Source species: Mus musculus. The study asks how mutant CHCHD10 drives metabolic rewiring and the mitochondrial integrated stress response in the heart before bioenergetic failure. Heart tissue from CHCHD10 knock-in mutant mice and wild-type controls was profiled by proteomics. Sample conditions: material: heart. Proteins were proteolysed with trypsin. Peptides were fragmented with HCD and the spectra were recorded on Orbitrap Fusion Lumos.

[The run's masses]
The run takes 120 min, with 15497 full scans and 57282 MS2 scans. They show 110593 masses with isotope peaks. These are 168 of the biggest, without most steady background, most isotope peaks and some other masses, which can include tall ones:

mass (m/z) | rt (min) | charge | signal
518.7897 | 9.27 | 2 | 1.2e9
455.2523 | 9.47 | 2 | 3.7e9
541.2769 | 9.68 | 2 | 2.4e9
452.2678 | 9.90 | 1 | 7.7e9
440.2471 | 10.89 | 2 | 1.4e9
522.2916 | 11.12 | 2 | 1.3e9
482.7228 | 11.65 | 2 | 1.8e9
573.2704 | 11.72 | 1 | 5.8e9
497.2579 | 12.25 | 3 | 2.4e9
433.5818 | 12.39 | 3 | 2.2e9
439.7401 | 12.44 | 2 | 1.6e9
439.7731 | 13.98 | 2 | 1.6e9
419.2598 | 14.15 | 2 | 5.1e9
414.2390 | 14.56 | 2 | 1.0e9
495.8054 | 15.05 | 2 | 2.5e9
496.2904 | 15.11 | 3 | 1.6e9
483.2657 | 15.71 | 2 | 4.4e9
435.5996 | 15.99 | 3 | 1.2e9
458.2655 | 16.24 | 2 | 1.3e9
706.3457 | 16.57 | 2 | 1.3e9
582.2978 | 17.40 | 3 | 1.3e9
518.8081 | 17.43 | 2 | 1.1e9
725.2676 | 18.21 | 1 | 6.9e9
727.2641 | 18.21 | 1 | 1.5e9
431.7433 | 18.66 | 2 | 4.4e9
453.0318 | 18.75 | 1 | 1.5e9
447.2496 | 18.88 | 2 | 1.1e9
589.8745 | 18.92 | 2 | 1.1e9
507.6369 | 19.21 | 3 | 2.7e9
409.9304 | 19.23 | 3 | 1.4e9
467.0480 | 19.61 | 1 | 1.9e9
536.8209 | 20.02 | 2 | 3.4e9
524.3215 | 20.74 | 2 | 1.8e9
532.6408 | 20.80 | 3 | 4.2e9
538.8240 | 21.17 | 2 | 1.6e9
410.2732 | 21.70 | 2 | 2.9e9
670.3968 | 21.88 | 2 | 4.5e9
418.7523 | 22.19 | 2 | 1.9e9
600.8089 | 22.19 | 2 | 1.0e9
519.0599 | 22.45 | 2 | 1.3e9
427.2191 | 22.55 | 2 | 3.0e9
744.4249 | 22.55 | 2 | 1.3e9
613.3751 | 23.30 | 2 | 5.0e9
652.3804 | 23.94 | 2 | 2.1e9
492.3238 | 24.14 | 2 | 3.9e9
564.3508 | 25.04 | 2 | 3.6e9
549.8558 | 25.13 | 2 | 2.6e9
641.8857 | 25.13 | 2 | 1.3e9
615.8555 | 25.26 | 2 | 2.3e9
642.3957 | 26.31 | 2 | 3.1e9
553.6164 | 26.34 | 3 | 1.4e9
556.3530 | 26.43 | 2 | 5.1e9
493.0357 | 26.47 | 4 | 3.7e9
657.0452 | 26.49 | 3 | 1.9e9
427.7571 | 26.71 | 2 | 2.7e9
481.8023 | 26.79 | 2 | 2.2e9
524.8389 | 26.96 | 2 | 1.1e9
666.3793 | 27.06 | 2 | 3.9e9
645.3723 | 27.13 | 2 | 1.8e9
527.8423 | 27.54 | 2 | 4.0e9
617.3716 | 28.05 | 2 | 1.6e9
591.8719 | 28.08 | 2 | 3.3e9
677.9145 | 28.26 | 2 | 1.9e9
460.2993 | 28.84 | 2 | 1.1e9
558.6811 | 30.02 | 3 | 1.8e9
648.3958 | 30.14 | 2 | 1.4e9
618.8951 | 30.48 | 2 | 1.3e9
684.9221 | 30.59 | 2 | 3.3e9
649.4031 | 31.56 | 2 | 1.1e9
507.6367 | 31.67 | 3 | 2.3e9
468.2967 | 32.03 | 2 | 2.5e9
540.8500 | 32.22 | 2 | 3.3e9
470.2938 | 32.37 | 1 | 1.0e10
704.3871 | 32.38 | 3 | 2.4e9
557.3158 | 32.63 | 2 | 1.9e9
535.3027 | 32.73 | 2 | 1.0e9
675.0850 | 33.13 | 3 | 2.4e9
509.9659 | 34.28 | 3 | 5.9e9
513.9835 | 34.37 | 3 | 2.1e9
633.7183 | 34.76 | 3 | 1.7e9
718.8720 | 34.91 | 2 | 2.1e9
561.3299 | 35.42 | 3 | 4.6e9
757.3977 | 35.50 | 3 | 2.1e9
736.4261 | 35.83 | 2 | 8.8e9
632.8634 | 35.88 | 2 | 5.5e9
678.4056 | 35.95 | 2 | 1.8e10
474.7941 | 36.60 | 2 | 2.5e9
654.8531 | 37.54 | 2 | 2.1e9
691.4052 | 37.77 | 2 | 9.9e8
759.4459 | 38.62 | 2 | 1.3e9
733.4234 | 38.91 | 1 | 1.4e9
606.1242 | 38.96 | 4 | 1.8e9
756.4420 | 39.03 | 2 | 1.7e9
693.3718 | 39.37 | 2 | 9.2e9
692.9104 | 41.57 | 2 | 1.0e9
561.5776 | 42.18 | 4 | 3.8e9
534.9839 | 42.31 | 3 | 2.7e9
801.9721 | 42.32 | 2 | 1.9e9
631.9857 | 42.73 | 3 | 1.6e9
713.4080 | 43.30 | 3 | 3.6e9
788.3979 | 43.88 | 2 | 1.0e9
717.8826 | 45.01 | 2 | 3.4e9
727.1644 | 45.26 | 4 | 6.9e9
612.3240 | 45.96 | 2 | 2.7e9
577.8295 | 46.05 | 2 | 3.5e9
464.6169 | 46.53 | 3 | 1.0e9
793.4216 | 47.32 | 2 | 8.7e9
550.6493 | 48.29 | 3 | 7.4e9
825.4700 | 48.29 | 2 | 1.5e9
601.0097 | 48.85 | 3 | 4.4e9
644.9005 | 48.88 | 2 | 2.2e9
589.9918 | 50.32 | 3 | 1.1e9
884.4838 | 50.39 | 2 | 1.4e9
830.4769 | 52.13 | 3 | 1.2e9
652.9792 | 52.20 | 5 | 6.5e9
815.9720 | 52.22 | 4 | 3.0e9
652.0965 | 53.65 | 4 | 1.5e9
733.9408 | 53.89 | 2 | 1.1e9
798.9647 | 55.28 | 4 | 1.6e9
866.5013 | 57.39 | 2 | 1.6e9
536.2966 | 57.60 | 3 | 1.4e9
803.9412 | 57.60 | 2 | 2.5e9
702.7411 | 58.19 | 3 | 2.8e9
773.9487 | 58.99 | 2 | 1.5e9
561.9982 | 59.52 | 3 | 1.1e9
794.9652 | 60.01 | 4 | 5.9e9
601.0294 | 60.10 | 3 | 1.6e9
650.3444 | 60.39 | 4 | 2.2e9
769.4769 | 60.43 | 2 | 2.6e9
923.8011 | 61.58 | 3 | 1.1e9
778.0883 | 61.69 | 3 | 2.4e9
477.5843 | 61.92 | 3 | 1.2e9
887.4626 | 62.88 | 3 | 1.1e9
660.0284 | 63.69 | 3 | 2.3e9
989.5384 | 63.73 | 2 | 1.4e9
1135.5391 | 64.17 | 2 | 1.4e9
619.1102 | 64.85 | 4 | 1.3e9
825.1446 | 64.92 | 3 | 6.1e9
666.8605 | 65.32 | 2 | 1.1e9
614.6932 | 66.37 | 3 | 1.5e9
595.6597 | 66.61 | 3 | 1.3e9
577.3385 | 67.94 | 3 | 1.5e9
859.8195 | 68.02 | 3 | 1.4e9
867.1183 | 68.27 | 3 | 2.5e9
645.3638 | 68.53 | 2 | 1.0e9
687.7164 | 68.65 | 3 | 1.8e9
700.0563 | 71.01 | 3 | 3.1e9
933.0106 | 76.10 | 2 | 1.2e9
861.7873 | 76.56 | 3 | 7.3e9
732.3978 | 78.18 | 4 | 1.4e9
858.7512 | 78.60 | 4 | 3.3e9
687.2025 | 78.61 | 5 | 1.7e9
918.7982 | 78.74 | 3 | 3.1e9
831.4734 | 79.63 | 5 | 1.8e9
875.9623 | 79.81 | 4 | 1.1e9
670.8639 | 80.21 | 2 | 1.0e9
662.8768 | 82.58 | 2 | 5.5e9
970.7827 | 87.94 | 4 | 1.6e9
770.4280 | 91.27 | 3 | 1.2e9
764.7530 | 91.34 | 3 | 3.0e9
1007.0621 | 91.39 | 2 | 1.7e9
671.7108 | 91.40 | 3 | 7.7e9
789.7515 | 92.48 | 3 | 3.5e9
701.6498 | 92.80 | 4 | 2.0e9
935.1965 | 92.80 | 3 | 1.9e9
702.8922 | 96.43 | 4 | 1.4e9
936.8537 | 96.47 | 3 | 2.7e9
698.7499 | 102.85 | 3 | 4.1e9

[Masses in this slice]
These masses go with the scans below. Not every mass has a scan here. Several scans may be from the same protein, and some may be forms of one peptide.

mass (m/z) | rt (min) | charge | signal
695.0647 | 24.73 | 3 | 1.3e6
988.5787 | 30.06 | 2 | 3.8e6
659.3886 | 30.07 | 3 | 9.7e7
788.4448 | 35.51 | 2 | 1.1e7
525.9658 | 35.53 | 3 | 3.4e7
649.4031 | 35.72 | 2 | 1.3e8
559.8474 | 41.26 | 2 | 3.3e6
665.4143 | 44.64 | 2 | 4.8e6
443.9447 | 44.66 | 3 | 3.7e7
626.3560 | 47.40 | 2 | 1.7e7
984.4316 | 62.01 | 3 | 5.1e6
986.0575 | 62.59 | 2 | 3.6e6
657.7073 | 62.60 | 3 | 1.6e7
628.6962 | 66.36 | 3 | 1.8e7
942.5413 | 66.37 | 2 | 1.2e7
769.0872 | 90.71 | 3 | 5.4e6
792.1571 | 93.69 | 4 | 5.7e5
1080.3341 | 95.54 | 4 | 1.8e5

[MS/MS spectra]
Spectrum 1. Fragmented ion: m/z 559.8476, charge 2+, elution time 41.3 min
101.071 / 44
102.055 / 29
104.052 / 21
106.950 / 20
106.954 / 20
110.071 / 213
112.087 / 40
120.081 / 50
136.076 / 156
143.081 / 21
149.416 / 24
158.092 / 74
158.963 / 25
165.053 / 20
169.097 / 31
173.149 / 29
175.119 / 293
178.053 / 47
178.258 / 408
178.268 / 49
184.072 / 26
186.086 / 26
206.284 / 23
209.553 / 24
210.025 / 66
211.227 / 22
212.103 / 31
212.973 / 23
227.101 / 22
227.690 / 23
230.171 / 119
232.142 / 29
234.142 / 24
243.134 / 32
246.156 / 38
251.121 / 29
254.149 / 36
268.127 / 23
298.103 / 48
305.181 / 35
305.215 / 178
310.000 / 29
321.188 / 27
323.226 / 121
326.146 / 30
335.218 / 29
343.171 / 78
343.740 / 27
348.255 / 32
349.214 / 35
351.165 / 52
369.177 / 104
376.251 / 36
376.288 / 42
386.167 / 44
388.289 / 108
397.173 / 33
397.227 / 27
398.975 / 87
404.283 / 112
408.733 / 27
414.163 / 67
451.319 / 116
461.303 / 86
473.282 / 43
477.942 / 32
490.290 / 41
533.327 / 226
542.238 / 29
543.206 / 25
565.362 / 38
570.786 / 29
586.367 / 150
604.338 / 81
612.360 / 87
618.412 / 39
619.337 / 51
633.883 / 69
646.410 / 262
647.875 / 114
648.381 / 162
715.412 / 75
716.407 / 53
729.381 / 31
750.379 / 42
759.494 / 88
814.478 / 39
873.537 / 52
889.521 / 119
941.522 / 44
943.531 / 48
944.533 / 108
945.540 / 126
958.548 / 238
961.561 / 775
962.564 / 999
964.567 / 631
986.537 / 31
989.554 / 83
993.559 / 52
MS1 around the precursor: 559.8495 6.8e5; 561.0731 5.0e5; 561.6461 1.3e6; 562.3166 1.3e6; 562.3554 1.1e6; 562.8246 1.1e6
Matches:
1. [+304.2071]-VEIINAR: very high, 98%
Source protein: Glutathione hydrolase 5 proenzyme (Ggt5, Q9Z2A9)
Interpreted peaks:
175.119 y1
246.156 y2
473.282 y4
586.367 y5
715.412 y6
404.283 b1
533.327 b2
646.410 b3
759.494 b4
873.537 b5
158.092 y1-NH3
343.171 y3-NH3
376.288 a1
618.412 a3
102.055 immonium E
112.087 immonium R-NH3
305.215 whole tag

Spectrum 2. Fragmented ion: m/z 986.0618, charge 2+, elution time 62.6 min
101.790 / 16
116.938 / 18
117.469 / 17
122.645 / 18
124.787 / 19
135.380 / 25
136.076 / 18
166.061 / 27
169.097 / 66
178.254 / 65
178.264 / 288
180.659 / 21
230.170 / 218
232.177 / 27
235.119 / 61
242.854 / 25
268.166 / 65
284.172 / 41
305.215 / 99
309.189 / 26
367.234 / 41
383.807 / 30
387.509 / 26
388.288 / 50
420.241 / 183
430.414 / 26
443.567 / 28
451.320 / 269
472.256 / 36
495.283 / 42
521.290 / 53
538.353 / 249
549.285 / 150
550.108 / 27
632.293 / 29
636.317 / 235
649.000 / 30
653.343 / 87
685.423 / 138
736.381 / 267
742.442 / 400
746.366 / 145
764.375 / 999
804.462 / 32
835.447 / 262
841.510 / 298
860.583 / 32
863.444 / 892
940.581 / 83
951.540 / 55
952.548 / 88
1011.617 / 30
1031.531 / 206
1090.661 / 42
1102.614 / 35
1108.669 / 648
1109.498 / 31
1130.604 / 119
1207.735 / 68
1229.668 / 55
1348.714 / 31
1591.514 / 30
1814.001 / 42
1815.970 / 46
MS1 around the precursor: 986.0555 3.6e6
Matches:
1. [+304.2071]-DESQVPAVVGFSK[+304.2071]: very high, 99%
Source protein: Nidogen-1 (Nid1, P10493)
Interpreted peaks:
451.320 y1
538.353 y2
685.423 y3
742.442 y4
841.510 y5
940.581 y6
1011.617 y7
1108.669 y8
1207.735 y9
420.241 b1
549.285 b2
636.317 b3
764.375 b4
863.444 b5
1031.531 b7
1130.604 b8
1229.668 b9
1090.661 y8-H2O
746.366 b4-H2O
521.290 a2
736.381 a4
835.447 a5
1102.614 a8
169.097 int(PA)
268.166 int(VPA)
367.234 int(VPAV)
305.215 whole tag

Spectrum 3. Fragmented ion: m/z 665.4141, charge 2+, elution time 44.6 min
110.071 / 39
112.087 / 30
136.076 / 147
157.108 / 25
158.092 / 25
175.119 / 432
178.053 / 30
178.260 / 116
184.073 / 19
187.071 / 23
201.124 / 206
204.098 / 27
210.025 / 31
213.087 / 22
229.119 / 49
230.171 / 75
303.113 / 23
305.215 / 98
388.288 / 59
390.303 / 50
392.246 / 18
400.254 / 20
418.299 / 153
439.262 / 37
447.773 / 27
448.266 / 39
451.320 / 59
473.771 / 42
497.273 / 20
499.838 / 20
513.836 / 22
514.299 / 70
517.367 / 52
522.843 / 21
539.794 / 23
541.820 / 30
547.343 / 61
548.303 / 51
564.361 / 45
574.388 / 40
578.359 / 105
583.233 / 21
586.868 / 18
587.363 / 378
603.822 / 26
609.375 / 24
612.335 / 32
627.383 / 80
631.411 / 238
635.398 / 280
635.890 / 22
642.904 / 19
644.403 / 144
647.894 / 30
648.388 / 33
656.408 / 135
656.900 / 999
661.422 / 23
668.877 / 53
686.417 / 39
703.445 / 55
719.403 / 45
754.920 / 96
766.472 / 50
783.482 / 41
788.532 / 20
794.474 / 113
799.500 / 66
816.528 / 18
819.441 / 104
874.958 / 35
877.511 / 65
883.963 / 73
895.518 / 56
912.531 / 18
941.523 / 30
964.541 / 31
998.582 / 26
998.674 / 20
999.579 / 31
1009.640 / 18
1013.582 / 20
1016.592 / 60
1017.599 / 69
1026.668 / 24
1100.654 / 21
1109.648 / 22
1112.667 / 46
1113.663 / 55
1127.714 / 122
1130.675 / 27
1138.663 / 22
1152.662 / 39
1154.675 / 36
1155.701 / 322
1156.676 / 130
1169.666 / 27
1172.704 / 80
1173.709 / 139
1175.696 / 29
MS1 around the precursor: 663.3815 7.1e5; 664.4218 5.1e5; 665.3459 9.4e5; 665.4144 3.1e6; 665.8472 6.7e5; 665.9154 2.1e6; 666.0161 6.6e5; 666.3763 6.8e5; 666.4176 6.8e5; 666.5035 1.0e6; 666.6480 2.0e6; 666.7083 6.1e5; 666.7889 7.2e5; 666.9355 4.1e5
Matches:
1. [+304.2071]-IERLPLER: very high, 99%
Source protein: Nidogen-1 (Nid1, P10493)
Interpreted peaks:
175.119 y1
514.299 y4
627.383 y5
783.482 y6
392.246 y6²⁺
912.531 y7
418.299 b1
547.343 b2
703.445 b3
816.528 b4
1026.668 b6
513.836 b6²⁺
1155.701 b7
578.359 b7²⁺
157.108 y1-H2O
158.092 y1-NH3
497.273 y4-NH3
609.375 y5-H2O
686.417 b3-NH3
799.500 b4-NH3
400.254 b4-NH3²⁺
1009.640 b6-NH3
390.303 a1
788.532 a4
998.674 a6
1127.714 a7
656.408 precursor-H2O²⁺
656.900 precursor-NH3²⁺
112.087 immonium R-NH3
305.215 whole tag

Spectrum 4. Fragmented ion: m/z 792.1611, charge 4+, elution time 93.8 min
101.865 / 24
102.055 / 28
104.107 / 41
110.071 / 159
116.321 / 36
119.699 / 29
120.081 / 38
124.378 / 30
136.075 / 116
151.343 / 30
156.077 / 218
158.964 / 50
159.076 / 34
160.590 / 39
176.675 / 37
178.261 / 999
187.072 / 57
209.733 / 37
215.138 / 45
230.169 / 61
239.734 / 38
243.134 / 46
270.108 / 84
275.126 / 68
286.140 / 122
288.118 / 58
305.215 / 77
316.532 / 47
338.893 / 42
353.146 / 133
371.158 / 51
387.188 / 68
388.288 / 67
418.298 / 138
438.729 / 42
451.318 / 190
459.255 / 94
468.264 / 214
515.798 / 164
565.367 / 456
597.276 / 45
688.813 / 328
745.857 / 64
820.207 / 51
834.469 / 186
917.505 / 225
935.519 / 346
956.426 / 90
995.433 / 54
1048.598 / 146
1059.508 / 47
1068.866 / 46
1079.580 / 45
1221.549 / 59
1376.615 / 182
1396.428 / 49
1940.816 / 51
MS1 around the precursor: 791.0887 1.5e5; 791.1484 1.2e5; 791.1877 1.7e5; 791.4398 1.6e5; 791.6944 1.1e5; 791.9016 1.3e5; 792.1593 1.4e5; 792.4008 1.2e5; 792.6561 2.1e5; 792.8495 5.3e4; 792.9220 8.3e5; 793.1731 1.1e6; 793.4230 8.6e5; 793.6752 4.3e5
Matches:
1. [+304.2071]-IFPGDTILETGEVIPPMRDFPDQHH: high, 90%
Source protein: NADH dehydrogenase [ubiquinone] 1 beta subcomplex subunit 6 (Ndufb6, Q3UIU2)
Interpreted peaks:
156.077 y1
1376.615 y11
688.813 y11²⁺
1059.508 y18²⁺
418.298 b1
565.367 b2
834.469 b5
935.519 b6
1048.598 b7
275.126 y2-H2O
917.505 b6-H2O
270.108 int(PGD)
286.140 int(GEV)
288.118 int(ETG)
371.158 int(PGDT)
387.188 int(GDTI)
102.055 immonium E
110.071 immonium H
120.081 immonium F
305.215 whole tag

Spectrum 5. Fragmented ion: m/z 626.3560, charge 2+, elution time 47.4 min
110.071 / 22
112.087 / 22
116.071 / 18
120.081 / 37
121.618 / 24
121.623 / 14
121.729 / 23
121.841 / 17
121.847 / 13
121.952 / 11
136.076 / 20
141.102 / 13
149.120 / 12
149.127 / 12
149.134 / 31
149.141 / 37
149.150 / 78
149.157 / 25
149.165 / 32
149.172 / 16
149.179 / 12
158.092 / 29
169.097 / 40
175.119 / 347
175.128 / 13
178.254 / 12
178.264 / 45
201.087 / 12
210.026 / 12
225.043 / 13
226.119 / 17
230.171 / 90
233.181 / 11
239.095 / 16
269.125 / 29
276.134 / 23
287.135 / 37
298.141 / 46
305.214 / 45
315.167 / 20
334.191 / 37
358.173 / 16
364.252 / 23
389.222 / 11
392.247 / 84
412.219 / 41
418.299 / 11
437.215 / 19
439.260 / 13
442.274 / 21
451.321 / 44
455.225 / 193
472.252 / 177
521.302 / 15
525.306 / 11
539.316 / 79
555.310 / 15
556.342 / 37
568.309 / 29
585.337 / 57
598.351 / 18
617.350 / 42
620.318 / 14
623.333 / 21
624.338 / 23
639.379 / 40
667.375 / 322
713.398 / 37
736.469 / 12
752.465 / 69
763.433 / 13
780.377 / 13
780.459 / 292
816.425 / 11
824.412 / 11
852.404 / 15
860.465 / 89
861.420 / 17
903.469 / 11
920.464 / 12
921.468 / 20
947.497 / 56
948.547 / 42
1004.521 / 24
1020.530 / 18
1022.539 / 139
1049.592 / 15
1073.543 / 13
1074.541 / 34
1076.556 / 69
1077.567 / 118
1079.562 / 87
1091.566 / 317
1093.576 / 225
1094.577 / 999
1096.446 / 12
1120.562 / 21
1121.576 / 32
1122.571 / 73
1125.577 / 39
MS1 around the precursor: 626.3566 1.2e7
Matches:
1. [+304.2071]-SFQLPAER: very high, 99%
Source protein: Nidogen-1 (Nid1, P10493)
Interpreted peaks:
175.119 y1
472.252 y4
585.337 y5
713.398 y6
860.465 y7
392.247 b1
539.316 b2
667.375 b3
780.459 b4
948.547 b6
158.092 y1-NH3
287.135 y2-NH3
358.173 y3-NH3
455.225 y4-NH3
568.309 y5-NH3
521.302 b2-H2O
763.433 b4-NH3
364.252 a1
639.379 a3
752.465 a4
617.350 precursor-H2O²⁺
298.141 int(PAE)
389.222 int(FQL)
112.087 immonium R-NH3
120.081 immonium F
305.214 whole tag

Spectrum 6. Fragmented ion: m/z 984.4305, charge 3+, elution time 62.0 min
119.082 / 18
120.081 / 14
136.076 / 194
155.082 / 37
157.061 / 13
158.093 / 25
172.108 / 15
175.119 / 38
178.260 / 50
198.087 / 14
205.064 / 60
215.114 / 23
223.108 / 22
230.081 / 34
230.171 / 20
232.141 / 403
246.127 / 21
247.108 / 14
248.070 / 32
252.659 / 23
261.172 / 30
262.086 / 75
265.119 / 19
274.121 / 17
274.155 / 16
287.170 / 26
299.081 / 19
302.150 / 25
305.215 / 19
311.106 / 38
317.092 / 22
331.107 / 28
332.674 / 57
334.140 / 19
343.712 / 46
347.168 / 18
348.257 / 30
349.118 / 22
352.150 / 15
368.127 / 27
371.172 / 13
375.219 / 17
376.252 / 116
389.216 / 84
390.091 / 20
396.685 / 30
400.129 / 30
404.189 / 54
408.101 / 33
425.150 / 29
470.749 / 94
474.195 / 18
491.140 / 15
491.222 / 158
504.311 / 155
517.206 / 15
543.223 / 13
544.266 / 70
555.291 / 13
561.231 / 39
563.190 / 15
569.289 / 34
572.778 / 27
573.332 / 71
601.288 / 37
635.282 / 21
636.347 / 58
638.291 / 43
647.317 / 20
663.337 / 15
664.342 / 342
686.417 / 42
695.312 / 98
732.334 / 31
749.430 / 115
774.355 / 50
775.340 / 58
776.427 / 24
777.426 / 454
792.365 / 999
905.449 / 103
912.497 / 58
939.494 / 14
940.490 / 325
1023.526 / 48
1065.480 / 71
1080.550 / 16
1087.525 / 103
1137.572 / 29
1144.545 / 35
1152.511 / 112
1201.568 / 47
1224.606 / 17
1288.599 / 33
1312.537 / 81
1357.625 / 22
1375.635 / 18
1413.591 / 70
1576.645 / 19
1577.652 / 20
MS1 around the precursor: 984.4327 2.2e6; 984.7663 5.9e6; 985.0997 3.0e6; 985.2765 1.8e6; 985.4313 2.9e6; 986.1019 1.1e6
Matches:
1. [+304.2071]-AQC[+57.0215]IYM[+15.9949]GGSSYTC[+57.0215]SC[+57.0215]LPGFSGDGR: very high, 99%
Source protein: Nidogen-1 (Nid1, P10493)
Interpreted peaks:
175.119 y1
232.141 y2
347.168 y3
404.189 y4
491.222 y5
638.291 y6
695.312 y7
792.365 y8
396.685 y8²⁺
905.449 y9
1065.480 y10
1152.511 y11
1312.537 y12
1413.591 y13
1576.645 y14
376.252 b1
504.311 b2
664.342 b3
777.426 b4
940.490 b5
1087.525 b6
1144.545 b7
1201.568 b8
1288.599 b9
1375.635 b10
158.093 y1-NH3
215.114 y2-NH3
474.195 y5-NH3
774.355 y8-H2O
775.340 y8-NH3
647.317 b3-NH3
1023.526 b6-CH4SO
1080.550 b7-CH4SO
1137.572 b8-CH4SO
1224.606 b9-CH4SO
1357.625 b10-H2O
348.257 a1
636.347 a3
749.430 a4
912.497 a5
155.082 int(PG)
205.064 int(M[+15.9949]G)
246.127 int(C[+57.0215]I-CO)
247.108 int(YT-H2O)
248.070 int(C[+57.0215]S)
262.086 int(TC[+57.0215])
265.119 int(YT)
274.121 int(C[+57.0215]I)
302.150 int(PGF)
311.106 int(YM[+15.9949])
331.107 int(TC[+57.0215]S-H2O)
334.140 int(SYT-H2O)
349.118 int(TC[+57.0215]S)
352.150 int(SYT)
368.127 int(YM[+15.9949]G)
371.172 int(C[+57.0215]LP)
390.091 int(C[+57.0215]SC[+57.0215]-H2O)
408.101 int(C[+57.0215]SC[+57.0215])
425.150 int(YTC[+57.0215])
561.231 int(PGFSGD)
120.081 immonium F
136.076 immonium Y
305.215 whole tag
1577.652 y14 iso1

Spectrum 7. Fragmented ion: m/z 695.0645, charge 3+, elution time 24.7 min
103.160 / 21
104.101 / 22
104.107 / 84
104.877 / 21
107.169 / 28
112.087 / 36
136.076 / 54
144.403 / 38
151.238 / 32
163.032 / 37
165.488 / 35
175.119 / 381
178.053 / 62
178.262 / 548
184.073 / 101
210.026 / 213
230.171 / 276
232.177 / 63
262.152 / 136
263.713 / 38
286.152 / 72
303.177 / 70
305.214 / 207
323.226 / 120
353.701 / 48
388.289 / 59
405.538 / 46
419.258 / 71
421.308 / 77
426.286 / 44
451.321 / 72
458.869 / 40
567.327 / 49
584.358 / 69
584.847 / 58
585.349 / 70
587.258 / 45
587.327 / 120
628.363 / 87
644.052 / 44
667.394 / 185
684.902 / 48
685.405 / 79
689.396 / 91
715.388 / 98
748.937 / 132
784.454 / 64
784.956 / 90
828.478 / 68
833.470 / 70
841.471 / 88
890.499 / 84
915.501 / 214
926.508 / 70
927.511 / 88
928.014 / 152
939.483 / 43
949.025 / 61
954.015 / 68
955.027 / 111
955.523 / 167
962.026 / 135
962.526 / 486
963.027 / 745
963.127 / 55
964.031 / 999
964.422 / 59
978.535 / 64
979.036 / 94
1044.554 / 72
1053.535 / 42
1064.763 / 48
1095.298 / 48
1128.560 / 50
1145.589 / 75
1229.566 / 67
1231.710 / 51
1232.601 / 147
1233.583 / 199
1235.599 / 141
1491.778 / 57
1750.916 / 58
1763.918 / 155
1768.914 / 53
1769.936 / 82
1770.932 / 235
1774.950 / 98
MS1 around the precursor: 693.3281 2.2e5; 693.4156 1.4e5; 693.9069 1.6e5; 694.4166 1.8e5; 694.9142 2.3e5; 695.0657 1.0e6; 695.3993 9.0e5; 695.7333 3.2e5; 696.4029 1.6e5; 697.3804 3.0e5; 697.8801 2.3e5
Matches:
1. [+304.2071]-NK[+304.2071]STESLQANVQR: very high, 99%
Source protein: Large ribosomal subunit protein eL13 (Rpl13, P47963)
Interpreted peaks:
175.119 y1
303.177 y2
587.327 y5
715.388 y6
828.478 y7
915.501 y8
1044.554 y9
1145.589 y10
419.258 b1
426.286 b2²⁺
584.847 b5²⁺
628.363 b6²⁺
684.902 b7²⁺
748.937 b8²⁺
784.454 b9²⁺
841.471 b10²⁺
955.027 b12²⁺
286.152 y2-NH3
1128.560 y10-NH3
689.396 precursor-NH3³⁺
112.087 immonium R-NH3
305.214 whole tag
585.349 b5²⁺ iso1
685.405 b7²⁺ iso1
784.956 b9²⁺ iso1
955.523 b12²⁺ iso1

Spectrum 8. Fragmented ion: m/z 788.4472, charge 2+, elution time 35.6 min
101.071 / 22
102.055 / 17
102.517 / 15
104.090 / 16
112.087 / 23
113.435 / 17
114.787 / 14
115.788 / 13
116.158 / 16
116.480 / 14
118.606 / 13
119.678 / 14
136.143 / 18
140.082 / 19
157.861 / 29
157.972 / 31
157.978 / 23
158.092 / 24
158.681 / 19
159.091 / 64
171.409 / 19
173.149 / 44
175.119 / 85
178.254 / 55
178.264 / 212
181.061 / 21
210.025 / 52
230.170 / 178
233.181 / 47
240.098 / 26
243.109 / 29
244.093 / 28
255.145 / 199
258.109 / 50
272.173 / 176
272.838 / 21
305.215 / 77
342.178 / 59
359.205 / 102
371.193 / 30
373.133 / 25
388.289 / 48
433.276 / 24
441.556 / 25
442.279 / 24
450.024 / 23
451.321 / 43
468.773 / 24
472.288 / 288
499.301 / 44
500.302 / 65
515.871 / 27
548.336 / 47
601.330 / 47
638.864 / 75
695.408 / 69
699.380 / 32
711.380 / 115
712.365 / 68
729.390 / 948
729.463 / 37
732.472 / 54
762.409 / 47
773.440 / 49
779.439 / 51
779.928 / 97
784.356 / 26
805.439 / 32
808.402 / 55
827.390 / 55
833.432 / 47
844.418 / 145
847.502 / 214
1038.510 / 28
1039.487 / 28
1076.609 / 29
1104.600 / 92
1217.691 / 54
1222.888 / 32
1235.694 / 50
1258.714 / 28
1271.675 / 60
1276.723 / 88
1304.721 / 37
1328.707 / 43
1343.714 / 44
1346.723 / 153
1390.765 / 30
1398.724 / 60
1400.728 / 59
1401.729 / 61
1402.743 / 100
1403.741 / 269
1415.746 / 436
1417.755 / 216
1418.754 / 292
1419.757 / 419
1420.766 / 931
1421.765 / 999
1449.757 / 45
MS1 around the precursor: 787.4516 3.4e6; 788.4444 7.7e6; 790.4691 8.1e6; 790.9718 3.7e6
Matches:
1. WLK[+304.2071]DQELSPR: very high, 99%
Source protein: NADH dehydrogenase [ubiquinone] 1 beta subcomplex subunit 6 (Ndufb6, Q3UIU2)
Interpreted peaks:
175.119 y1
272.173 y2
359.205 y3
472.288 y4
601.330 y5
729.390 y6
844.418 y7
1276.723 y8
638.864 y8²⁺
695.408 y9²⁺
732.472 b3
847.502 b4
1104.600 b6
1217.691 b7
1304.721 b8
158.092 y1-NH3
255.145 y2-NH3
342.178 y3-NH3
711.380 y6-H2O
712.365 y6-NH3
827.390 y7-NH3
1258.714 y8-H2O
1076.609 a6
779.439 precursor-H2O²⁺
779.928 precursor-NH3²⁺
371.193 int(QEL)
373.133 int(DQE)
805.439 int(K[+304.2071]DQE)
101.071 immonium Q
102.055 immonium E
112.087 immonium R-NH3
159.091 immonium W
305.215 whole tag

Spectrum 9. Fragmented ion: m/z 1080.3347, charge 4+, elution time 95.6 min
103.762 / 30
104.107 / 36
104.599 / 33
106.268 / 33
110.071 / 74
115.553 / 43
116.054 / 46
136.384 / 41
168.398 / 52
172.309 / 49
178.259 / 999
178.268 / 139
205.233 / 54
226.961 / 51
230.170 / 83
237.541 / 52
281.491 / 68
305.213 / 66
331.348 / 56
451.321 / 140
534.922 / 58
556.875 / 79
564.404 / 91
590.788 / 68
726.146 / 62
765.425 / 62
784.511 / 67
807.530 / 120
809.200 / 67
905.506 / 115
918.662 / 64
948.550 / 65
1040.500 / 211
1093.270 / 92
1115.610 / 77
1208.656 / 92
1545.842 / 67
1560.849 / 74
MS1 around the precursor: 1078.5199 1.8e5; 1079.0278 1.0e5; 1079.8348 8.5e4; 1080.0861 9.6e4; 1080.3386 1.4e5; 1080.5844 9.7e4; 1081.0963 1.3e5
Matches: none found

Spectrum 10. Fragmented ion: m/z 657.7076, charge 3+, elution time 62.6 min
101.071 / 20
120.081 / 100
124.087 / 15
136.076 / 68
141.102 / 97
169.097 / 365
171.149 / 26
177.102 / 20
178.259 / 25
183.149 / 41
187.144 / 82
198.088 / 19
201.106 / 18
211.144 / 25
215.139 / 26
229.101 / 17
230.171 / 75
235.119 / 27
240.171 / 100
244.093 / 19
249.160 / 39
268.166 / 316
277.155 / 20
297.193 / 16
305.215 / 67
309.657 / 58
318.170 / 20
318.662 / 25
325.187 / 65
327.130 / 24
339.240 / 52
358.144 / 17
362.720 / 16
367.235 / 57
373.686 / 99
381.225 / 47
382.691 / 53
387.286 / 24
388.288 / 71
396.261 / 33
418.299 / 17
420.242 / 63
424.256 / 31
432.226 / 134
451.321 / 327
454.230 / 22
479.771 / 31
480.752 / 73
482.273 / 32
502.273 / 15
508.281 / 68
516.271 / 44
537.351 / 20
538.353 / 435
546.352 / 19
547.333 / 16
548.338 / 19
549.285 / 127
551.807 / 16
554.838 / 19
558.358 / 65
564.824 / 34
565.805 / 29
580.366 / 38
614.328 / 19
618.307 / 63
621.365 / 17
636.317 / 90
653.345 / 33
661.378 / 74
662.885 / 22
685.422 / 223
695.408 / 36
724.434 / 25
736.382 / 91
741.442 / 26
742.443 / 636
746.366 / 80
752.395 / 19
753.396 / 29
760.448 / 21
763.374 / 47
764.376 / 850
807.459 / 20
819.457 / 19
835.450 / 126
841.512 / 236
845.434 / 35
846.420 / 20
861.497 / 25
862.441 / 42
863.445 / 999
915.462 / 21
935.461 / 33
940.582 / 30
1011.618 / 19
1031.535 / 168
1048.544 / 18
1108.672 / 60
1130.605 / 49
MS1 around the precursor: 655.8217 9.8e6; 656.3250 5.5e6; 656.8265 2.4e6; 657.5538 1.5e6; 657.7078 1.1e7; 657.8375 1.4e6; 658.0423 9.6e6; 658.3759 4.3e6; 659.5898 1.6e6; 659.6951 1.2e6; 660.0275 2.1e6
The same neutral mass as scan 2, at another charge and at about the same time. Recurring here: that scan's y1, y2, y3, y4, y5, y6, y7 and y8.
Matches:
1. [+304.2071]-DESQVPAVVGFSK[+304.2071]: very high, 99%
Source protein: Nidogen-1 (Nid1, P10493)
Interpreted peaks:
451.321 y1
538.353 y2
685.422 y3
742.443 y4
841.512 y5
940.582 y6
1011.618 y7
1108.672 y8
554.838 y8²⁺
420.242 b1
549.285 b2
636.317 b3
764.376 b4
863.445 b5
1031.535 b7
1130.605 b8
724.434 y4-H2O
362.720 y4-H2O²⁺
618.307 b3-H2O
746.366 b4-H2O
845.434 b5-H2O
846.420 b5-NH3
736.382 a4
835.450 a5
141.102 int(PA-CO)
169.097 int(PA)
268.166 int(VPA)
325.187 int(QVP)
367.235 int(VPAV)
424.256 int(PAVVG)
101.071 immonium Q
120.081 immonium F
305.215 whole tag

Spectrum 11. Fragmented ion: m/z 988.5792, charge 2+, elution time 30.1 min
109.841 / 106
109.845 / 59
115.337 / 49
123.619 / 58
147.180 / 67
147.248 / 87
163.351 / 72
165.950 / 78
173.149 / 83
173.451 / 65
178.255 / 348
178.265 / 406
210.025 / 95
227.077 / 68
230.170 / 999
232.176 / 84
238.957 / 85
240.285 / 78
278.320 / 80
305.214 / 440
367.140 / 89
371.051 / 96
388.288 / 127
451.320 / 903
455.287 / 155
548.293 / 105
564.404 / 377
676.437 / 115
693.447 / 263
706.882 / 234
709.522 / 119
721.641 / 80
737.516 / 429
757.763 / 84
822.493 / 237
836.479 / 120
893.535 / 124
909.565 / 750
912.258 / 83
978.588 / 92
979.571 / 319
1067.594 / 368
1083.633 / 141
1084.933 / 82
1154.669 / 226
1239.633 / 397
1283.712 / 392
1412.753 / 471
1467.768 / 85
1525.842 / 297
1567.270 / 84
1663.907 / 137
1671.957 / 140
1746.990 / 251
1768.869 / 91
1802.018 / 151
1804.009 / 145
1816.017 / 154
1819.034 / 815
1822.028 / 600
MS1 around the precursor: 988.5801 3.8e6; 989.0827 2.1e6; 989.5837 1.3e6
Matches:
1. [+304.2071]-K[+304.2071]GDSSAEELK[+304.2071]: very high, 99%
Source protein: Large ribosomal subunit protein eL13 (Rpl13, P47963)
Interpreted peaks:
451.320 y1
564.404 y2
693.447 y3
822.493 y4
893.535 y5
1067.594 y7
1239.633 y9
737.516 b1
909.565 b3
1083.633 b5
1154.669 b6
1283.712 b7
1412.753 b8
706.882 b8²⁺
1525.842 b9
978.588 b4-H2O
709.522 a1
979.571 precursor-H2O²⁺
305.214 whole tag

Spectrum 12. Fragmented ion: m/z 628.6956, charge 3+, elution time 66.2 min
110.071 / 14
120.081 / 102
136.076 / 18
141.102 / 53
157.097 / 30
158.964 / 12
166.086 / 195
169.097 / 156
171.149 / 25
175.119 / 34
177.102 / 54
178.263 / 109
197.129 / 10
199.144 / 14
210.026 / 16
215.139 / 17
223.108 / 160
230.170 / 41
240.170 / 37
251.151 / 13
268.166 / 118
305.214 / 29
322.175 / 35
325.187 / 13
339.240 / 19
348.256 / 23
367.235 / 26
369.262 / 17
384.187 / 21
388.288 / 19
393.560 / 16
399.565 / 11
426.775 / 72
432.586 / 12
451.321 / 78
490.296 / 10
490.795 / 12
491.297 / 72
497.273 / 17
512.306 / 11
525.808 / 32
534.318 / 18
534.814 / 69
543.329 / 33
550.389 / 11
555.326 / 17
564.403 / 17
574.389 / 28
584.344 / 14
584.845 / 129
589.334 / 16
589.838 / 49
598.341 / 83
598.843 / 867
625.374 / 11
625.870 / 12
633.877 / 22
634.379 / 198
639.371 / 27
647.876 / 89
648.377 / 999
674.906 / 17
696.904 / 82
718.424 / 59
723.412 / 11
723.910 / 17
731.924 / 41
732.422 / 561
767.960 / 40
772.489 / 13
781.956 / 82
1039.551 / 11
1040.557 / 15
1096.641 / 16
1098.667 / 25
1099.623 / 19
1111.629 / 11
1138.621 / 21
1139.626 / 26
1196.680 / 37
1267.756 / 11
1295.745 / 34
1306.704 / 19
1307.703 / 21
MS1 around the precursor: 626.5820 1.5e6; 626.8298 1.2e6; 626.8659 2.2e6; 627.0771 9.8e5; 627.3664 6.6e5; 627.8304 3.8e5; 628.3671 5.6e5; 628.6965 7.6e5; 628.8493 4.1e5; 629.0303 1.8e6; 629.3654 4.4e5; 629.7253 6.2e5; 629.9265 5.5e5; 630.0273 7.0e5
Matches:
1. [+304.2071]-K[+304.2071]DESQVPAVVGF: very high, 99%
Source protein: Nidogen-1 (Nid1, P10493)
Interpreted peaks:
166.086 y1
223.108 y2
322.175 y3
589.334 y6
369.262 b1²⁺
426.775 b2²⁺
491.297 b3²⁺
534.814 b4²⁺
1196.680 b5
598.843 b5²⁺
1295.745 b6
648.377 b6²⁺
696.904 b7²⁺
732.422 b8²⁺
781.956 b9²⁺
525.808 b4-H2O²⁺
589.838 b5-H2O²⁺
639.371 b6-H2O²⁺
723.412 b8-H2O²⁺
723.910 b8-NH3²⁺
1267.756 a6
141.102 int(PA-CO)
157.097 int(VG)
169.097 int(PA)
171.149 int(VV-CO)
197.129 int(VP)
199.144 int(VV)
268.166 int(VPA)
325.187 int(QVP)
367.235 int(VPAV)
120.081 immonium F
305.214 whole tag

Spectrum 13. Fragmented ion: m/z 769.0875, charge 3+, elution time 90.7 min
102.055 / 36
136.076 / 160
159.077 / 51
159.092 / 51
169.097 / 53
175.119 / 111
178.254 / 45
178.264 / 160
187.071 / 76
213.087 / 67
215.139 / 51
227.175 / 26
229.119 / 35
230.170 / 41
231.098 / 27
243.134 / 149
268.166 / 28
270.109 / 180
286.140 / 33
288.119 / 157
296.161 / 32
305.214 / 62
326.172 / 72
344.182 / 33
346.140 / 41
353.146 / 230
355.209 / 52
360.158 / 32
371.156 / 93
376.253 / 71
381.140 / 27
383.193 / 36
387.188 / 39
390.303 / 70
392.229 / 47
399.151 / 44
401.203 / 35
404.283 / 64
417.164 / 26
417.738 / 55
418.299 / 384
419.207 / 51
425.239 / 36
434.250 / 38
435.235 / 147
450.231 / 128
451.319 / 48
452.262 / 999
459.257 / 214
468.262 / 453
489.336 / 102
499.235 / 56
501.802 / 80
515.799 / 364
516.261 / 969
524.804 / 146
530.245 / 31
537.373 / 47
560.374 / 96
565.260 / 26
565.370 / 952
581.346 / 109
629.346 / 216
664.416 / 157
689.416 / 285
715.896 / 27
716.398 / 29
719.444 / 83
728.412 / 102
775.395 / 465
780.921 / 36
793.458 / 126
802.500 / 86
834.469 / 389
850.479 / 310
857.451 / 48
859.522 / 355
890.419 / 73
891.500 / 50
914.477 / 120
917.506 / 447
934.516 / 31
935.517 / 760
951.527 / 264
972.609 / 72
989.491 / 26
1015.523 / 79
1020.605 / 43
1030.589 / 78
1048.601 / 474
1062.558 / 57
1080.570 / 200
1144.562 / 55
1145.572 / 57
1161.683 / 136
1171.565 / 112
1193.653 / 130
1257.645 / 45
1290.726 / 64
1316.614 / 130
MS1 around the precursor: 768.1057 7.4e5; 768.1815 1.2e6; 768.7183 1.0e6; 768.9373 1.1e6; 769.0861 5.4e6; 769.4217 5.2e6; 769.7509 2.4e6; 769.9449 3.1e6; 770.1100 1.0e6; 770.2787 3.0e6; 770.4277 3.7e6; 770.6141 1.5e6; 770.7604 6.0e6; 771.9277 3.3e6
Compared with scan 4, this peptide measures about 860.37 Da lighter. The peaks in common include scan 4's b1, b2, b5, b6 and b7.
Matches:
1. [+304.2071]-IFPGDTILETGEVIPPM[+15.9949]R: very high, 99%
Source protein: NADH dehydrogenase [ubiquinone] 1 beta subcomplex subunit 6 (Ndufb6, Q3UIU2)
Interpreted peaks:
175.119 y1
419.207 y3
516.261 y4
629.346 y5
728.412 y6
857.451 y7
914.477 y8
1015.523 y9
1144.562 y10
1257.645 y11
418.299 b1
565.370 b2
719.444 b4
834.469 b5
935.517 b6
1048.601 b7
1161.683 b8
1290.726 b9
355.209 y3-CH4SO
452.262 y4-CH4SO
499.235 y4-NH3
664.416 y6-CH4SO
793.458 y7-CH4SO
850.479 y8-CH4SO
951.527 y9-CH4SO
1080.570 y10-CH4SO
1193.653 y11-CH4SO
917.506 b6-H2O
1030.589 b7-H2O
390.303 a1
537.373 a2
1020.605 a7
270.109 int(PGD)
286.140 int(GEV)
288.119 int(ETG)
326.172 int(LET-H2O)
344.182 int(LET)
371.156 int(PGDT)
387.188 int(GDTI)
401.203 int(LETG)
417.164 int(ETGE)
102.055 immonium E
305.214 whole tag
1145.572 y10 iso1

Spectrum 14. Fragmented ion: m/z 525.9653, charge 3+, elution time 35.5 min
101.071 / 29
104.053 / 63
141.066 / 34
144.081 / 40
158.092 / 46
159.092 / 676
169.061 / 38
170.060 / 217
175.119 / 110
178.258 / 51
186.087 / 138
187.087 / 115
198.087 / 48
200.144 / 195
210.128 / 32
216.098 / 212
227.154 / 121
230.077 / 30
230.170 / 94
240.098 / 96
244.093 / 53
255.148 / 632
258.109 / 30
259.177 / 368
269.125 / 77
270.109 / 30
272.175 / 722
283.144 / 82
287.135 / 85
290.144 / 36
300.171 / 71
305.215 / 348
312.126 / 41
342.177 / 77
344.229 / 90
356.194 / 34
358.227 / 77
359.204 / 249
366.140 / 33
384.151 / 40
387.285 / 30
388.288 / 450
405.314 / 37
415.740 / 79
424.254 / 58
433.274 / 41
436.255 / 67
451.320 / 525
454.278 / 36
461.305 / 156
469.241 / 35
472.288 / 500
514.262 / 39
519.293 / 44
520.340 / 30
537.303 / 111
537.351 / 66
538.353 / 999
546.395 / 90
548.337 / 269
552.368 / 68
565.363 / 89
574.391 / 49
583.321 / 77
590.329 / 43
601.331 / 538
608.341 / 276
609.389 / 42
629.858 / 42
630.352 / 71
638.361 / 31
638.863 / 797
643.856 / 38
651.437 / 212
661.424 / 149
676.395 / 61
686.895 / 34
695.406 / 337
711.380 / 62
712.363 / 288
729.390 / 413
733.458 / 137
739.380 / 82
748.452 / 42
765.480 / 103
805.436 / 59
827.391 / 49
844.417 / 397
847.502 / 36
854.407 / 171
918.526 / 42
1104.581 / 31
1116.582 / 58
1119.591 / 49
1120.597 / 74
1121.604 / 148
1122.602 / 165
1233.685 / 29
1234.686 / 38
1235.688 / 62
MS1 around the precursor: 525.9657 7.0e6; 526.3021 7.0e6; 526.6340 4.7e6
The same neutral mass as scan 8, at another charge and at about the same time. Shared peaks include scan 8's y2, y3, y4, y5, y6, y7, y8²⁺ and y9²⁺.
Matches:
1. WLK[+304.2071]DQELSPR: very high, 99%
Source protein: NADH dehydrogenase [ubiquinone] 1 beta subcomplex subunit 6 (Ndufb6, Q3UIU2)
Interpreted peaks:
175.119 y1
272.175 y2
359.204 y3
472.288 y4
601.331 y5
729.390 y6
844.417 y7
638.863 y8²⁺
695.406 y9²⁺
300.171 b2
847.502 b4
424.254 b4²⁺
158.092 y1-NH3
255.148 y2-NH3
342.177 y3-NH3
454.278 y4-H2O
583.321 y5-H2O
711.380 y6-H2O
712.363 y6-NH3
356.194 y6-H2O²⁺
827.391 y7-NH3
629.858 y8-H2O²⁺
630.352 y8-NH3²⁺
686.895 y9-NH3²⁺
358.227 b3-NH3²⁺
415.740 b4-NH3²⁺
643.856 b8-H2O²⁺
216.098 int(DQ-CO)
240.098 int(QE-H2O)
244.093 int(DQ)
258.109 int(QE)
520.340 int(K[+304.2071]D-CO)
546.395 int(LK[+304.2071])
548.337 int(K[+304.2071]D)
661.424 int(LK[+304.2071]D)
676.395 int(K[+304.2071]DQ)
805.436 int(K[+304.2071]DQE)
101.071 immonium Q
159.092 immonium W
305.215 whole tag

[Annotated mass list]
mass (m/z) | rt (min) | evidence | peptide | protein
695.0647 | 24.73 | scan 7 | [+304.2071]-NK[+304.2071]STESLQANVQR | Rpl13
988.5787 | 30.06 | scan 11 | [+304.2071]-K[+304.2071]GDSSAEELK[+304.2071] | Rpl13
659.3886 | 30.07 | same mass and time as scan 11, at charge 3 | [+304.2071]-K[+304.2071]GDSSAEELK[+304.2071] | Rpl13
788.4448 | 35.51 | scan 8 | WLK[+304.2071]DQELSPR | Ndufb6
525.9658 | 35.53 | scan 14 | WLK[+304.2071]DQELSPR | Ndufb6
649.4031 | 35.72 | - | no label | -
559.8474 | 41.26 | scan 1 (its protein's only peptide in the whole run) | [+304.2071]-VEIINAR | Ggt5 (rests on one peptide)
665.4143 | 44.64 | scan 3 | [+304.2071]-IERLPLER | Nid1
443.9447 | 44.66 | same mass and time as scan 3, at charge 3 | [+304.2071]-IERLPLER | Nid1
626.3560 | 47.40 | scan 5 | [+304.2071]-SFQLPAER | Nid1
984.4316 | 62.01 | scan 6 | [+304.2071]-AQC[+57.0215]IYM[+15.9949]GGSSYTC[+57.0215]SC[+57.0215]LPGFSGDGR | Nid1
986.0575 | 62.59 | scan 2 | [+304.2071]-DESQVPAVVGFSK[+304.2071] | Nid1
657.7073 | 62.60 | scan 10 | [+304.2071]-DESQVPAVVGFSK[+304.2071] | Nid1
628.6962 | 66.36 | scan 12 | [+304.2071]-K[+304.2071]DESQVPAVVGF | Nid1
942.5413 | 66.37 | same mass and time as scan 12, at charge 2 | [+304.2071]-K[+304.2071]DESQVPAVVGF | Nid1
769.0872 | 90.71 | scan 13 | [+304.2071]-IFPGDTILETGEVIPPM[+15.9949]R | Ndufb6
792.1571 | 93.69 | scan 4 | [+304.2071]-IFPGDTILETGEVIPPMRDFPDQHH | Ndufb6
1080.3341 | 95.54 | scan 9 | no label | -

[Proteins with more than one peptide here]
- Scans 2, 3, 5, 6, 10 and 12: 5 peptides of Nidogen-1 (Nid1, P10493). These scans cover residues 210-223, 350-357, 773-796 and 952-959 of its 1245 residues.
- Scans 4, 8, 13 and 14: 3 peptides of NADH dehydrogenase [ubiquinone] 1 beta subcomplex subunit 6 (Ndufb6, Q3UIU2). These scans cover residues 22-31 and 104-128 of its 128 residues.
- Scans 7 and 11: 2 peptides of Large ribosomal subunit protein eL13 (Rpl13, P47963). These scans cover residues 104-116 and 136-145 of its 211 residues.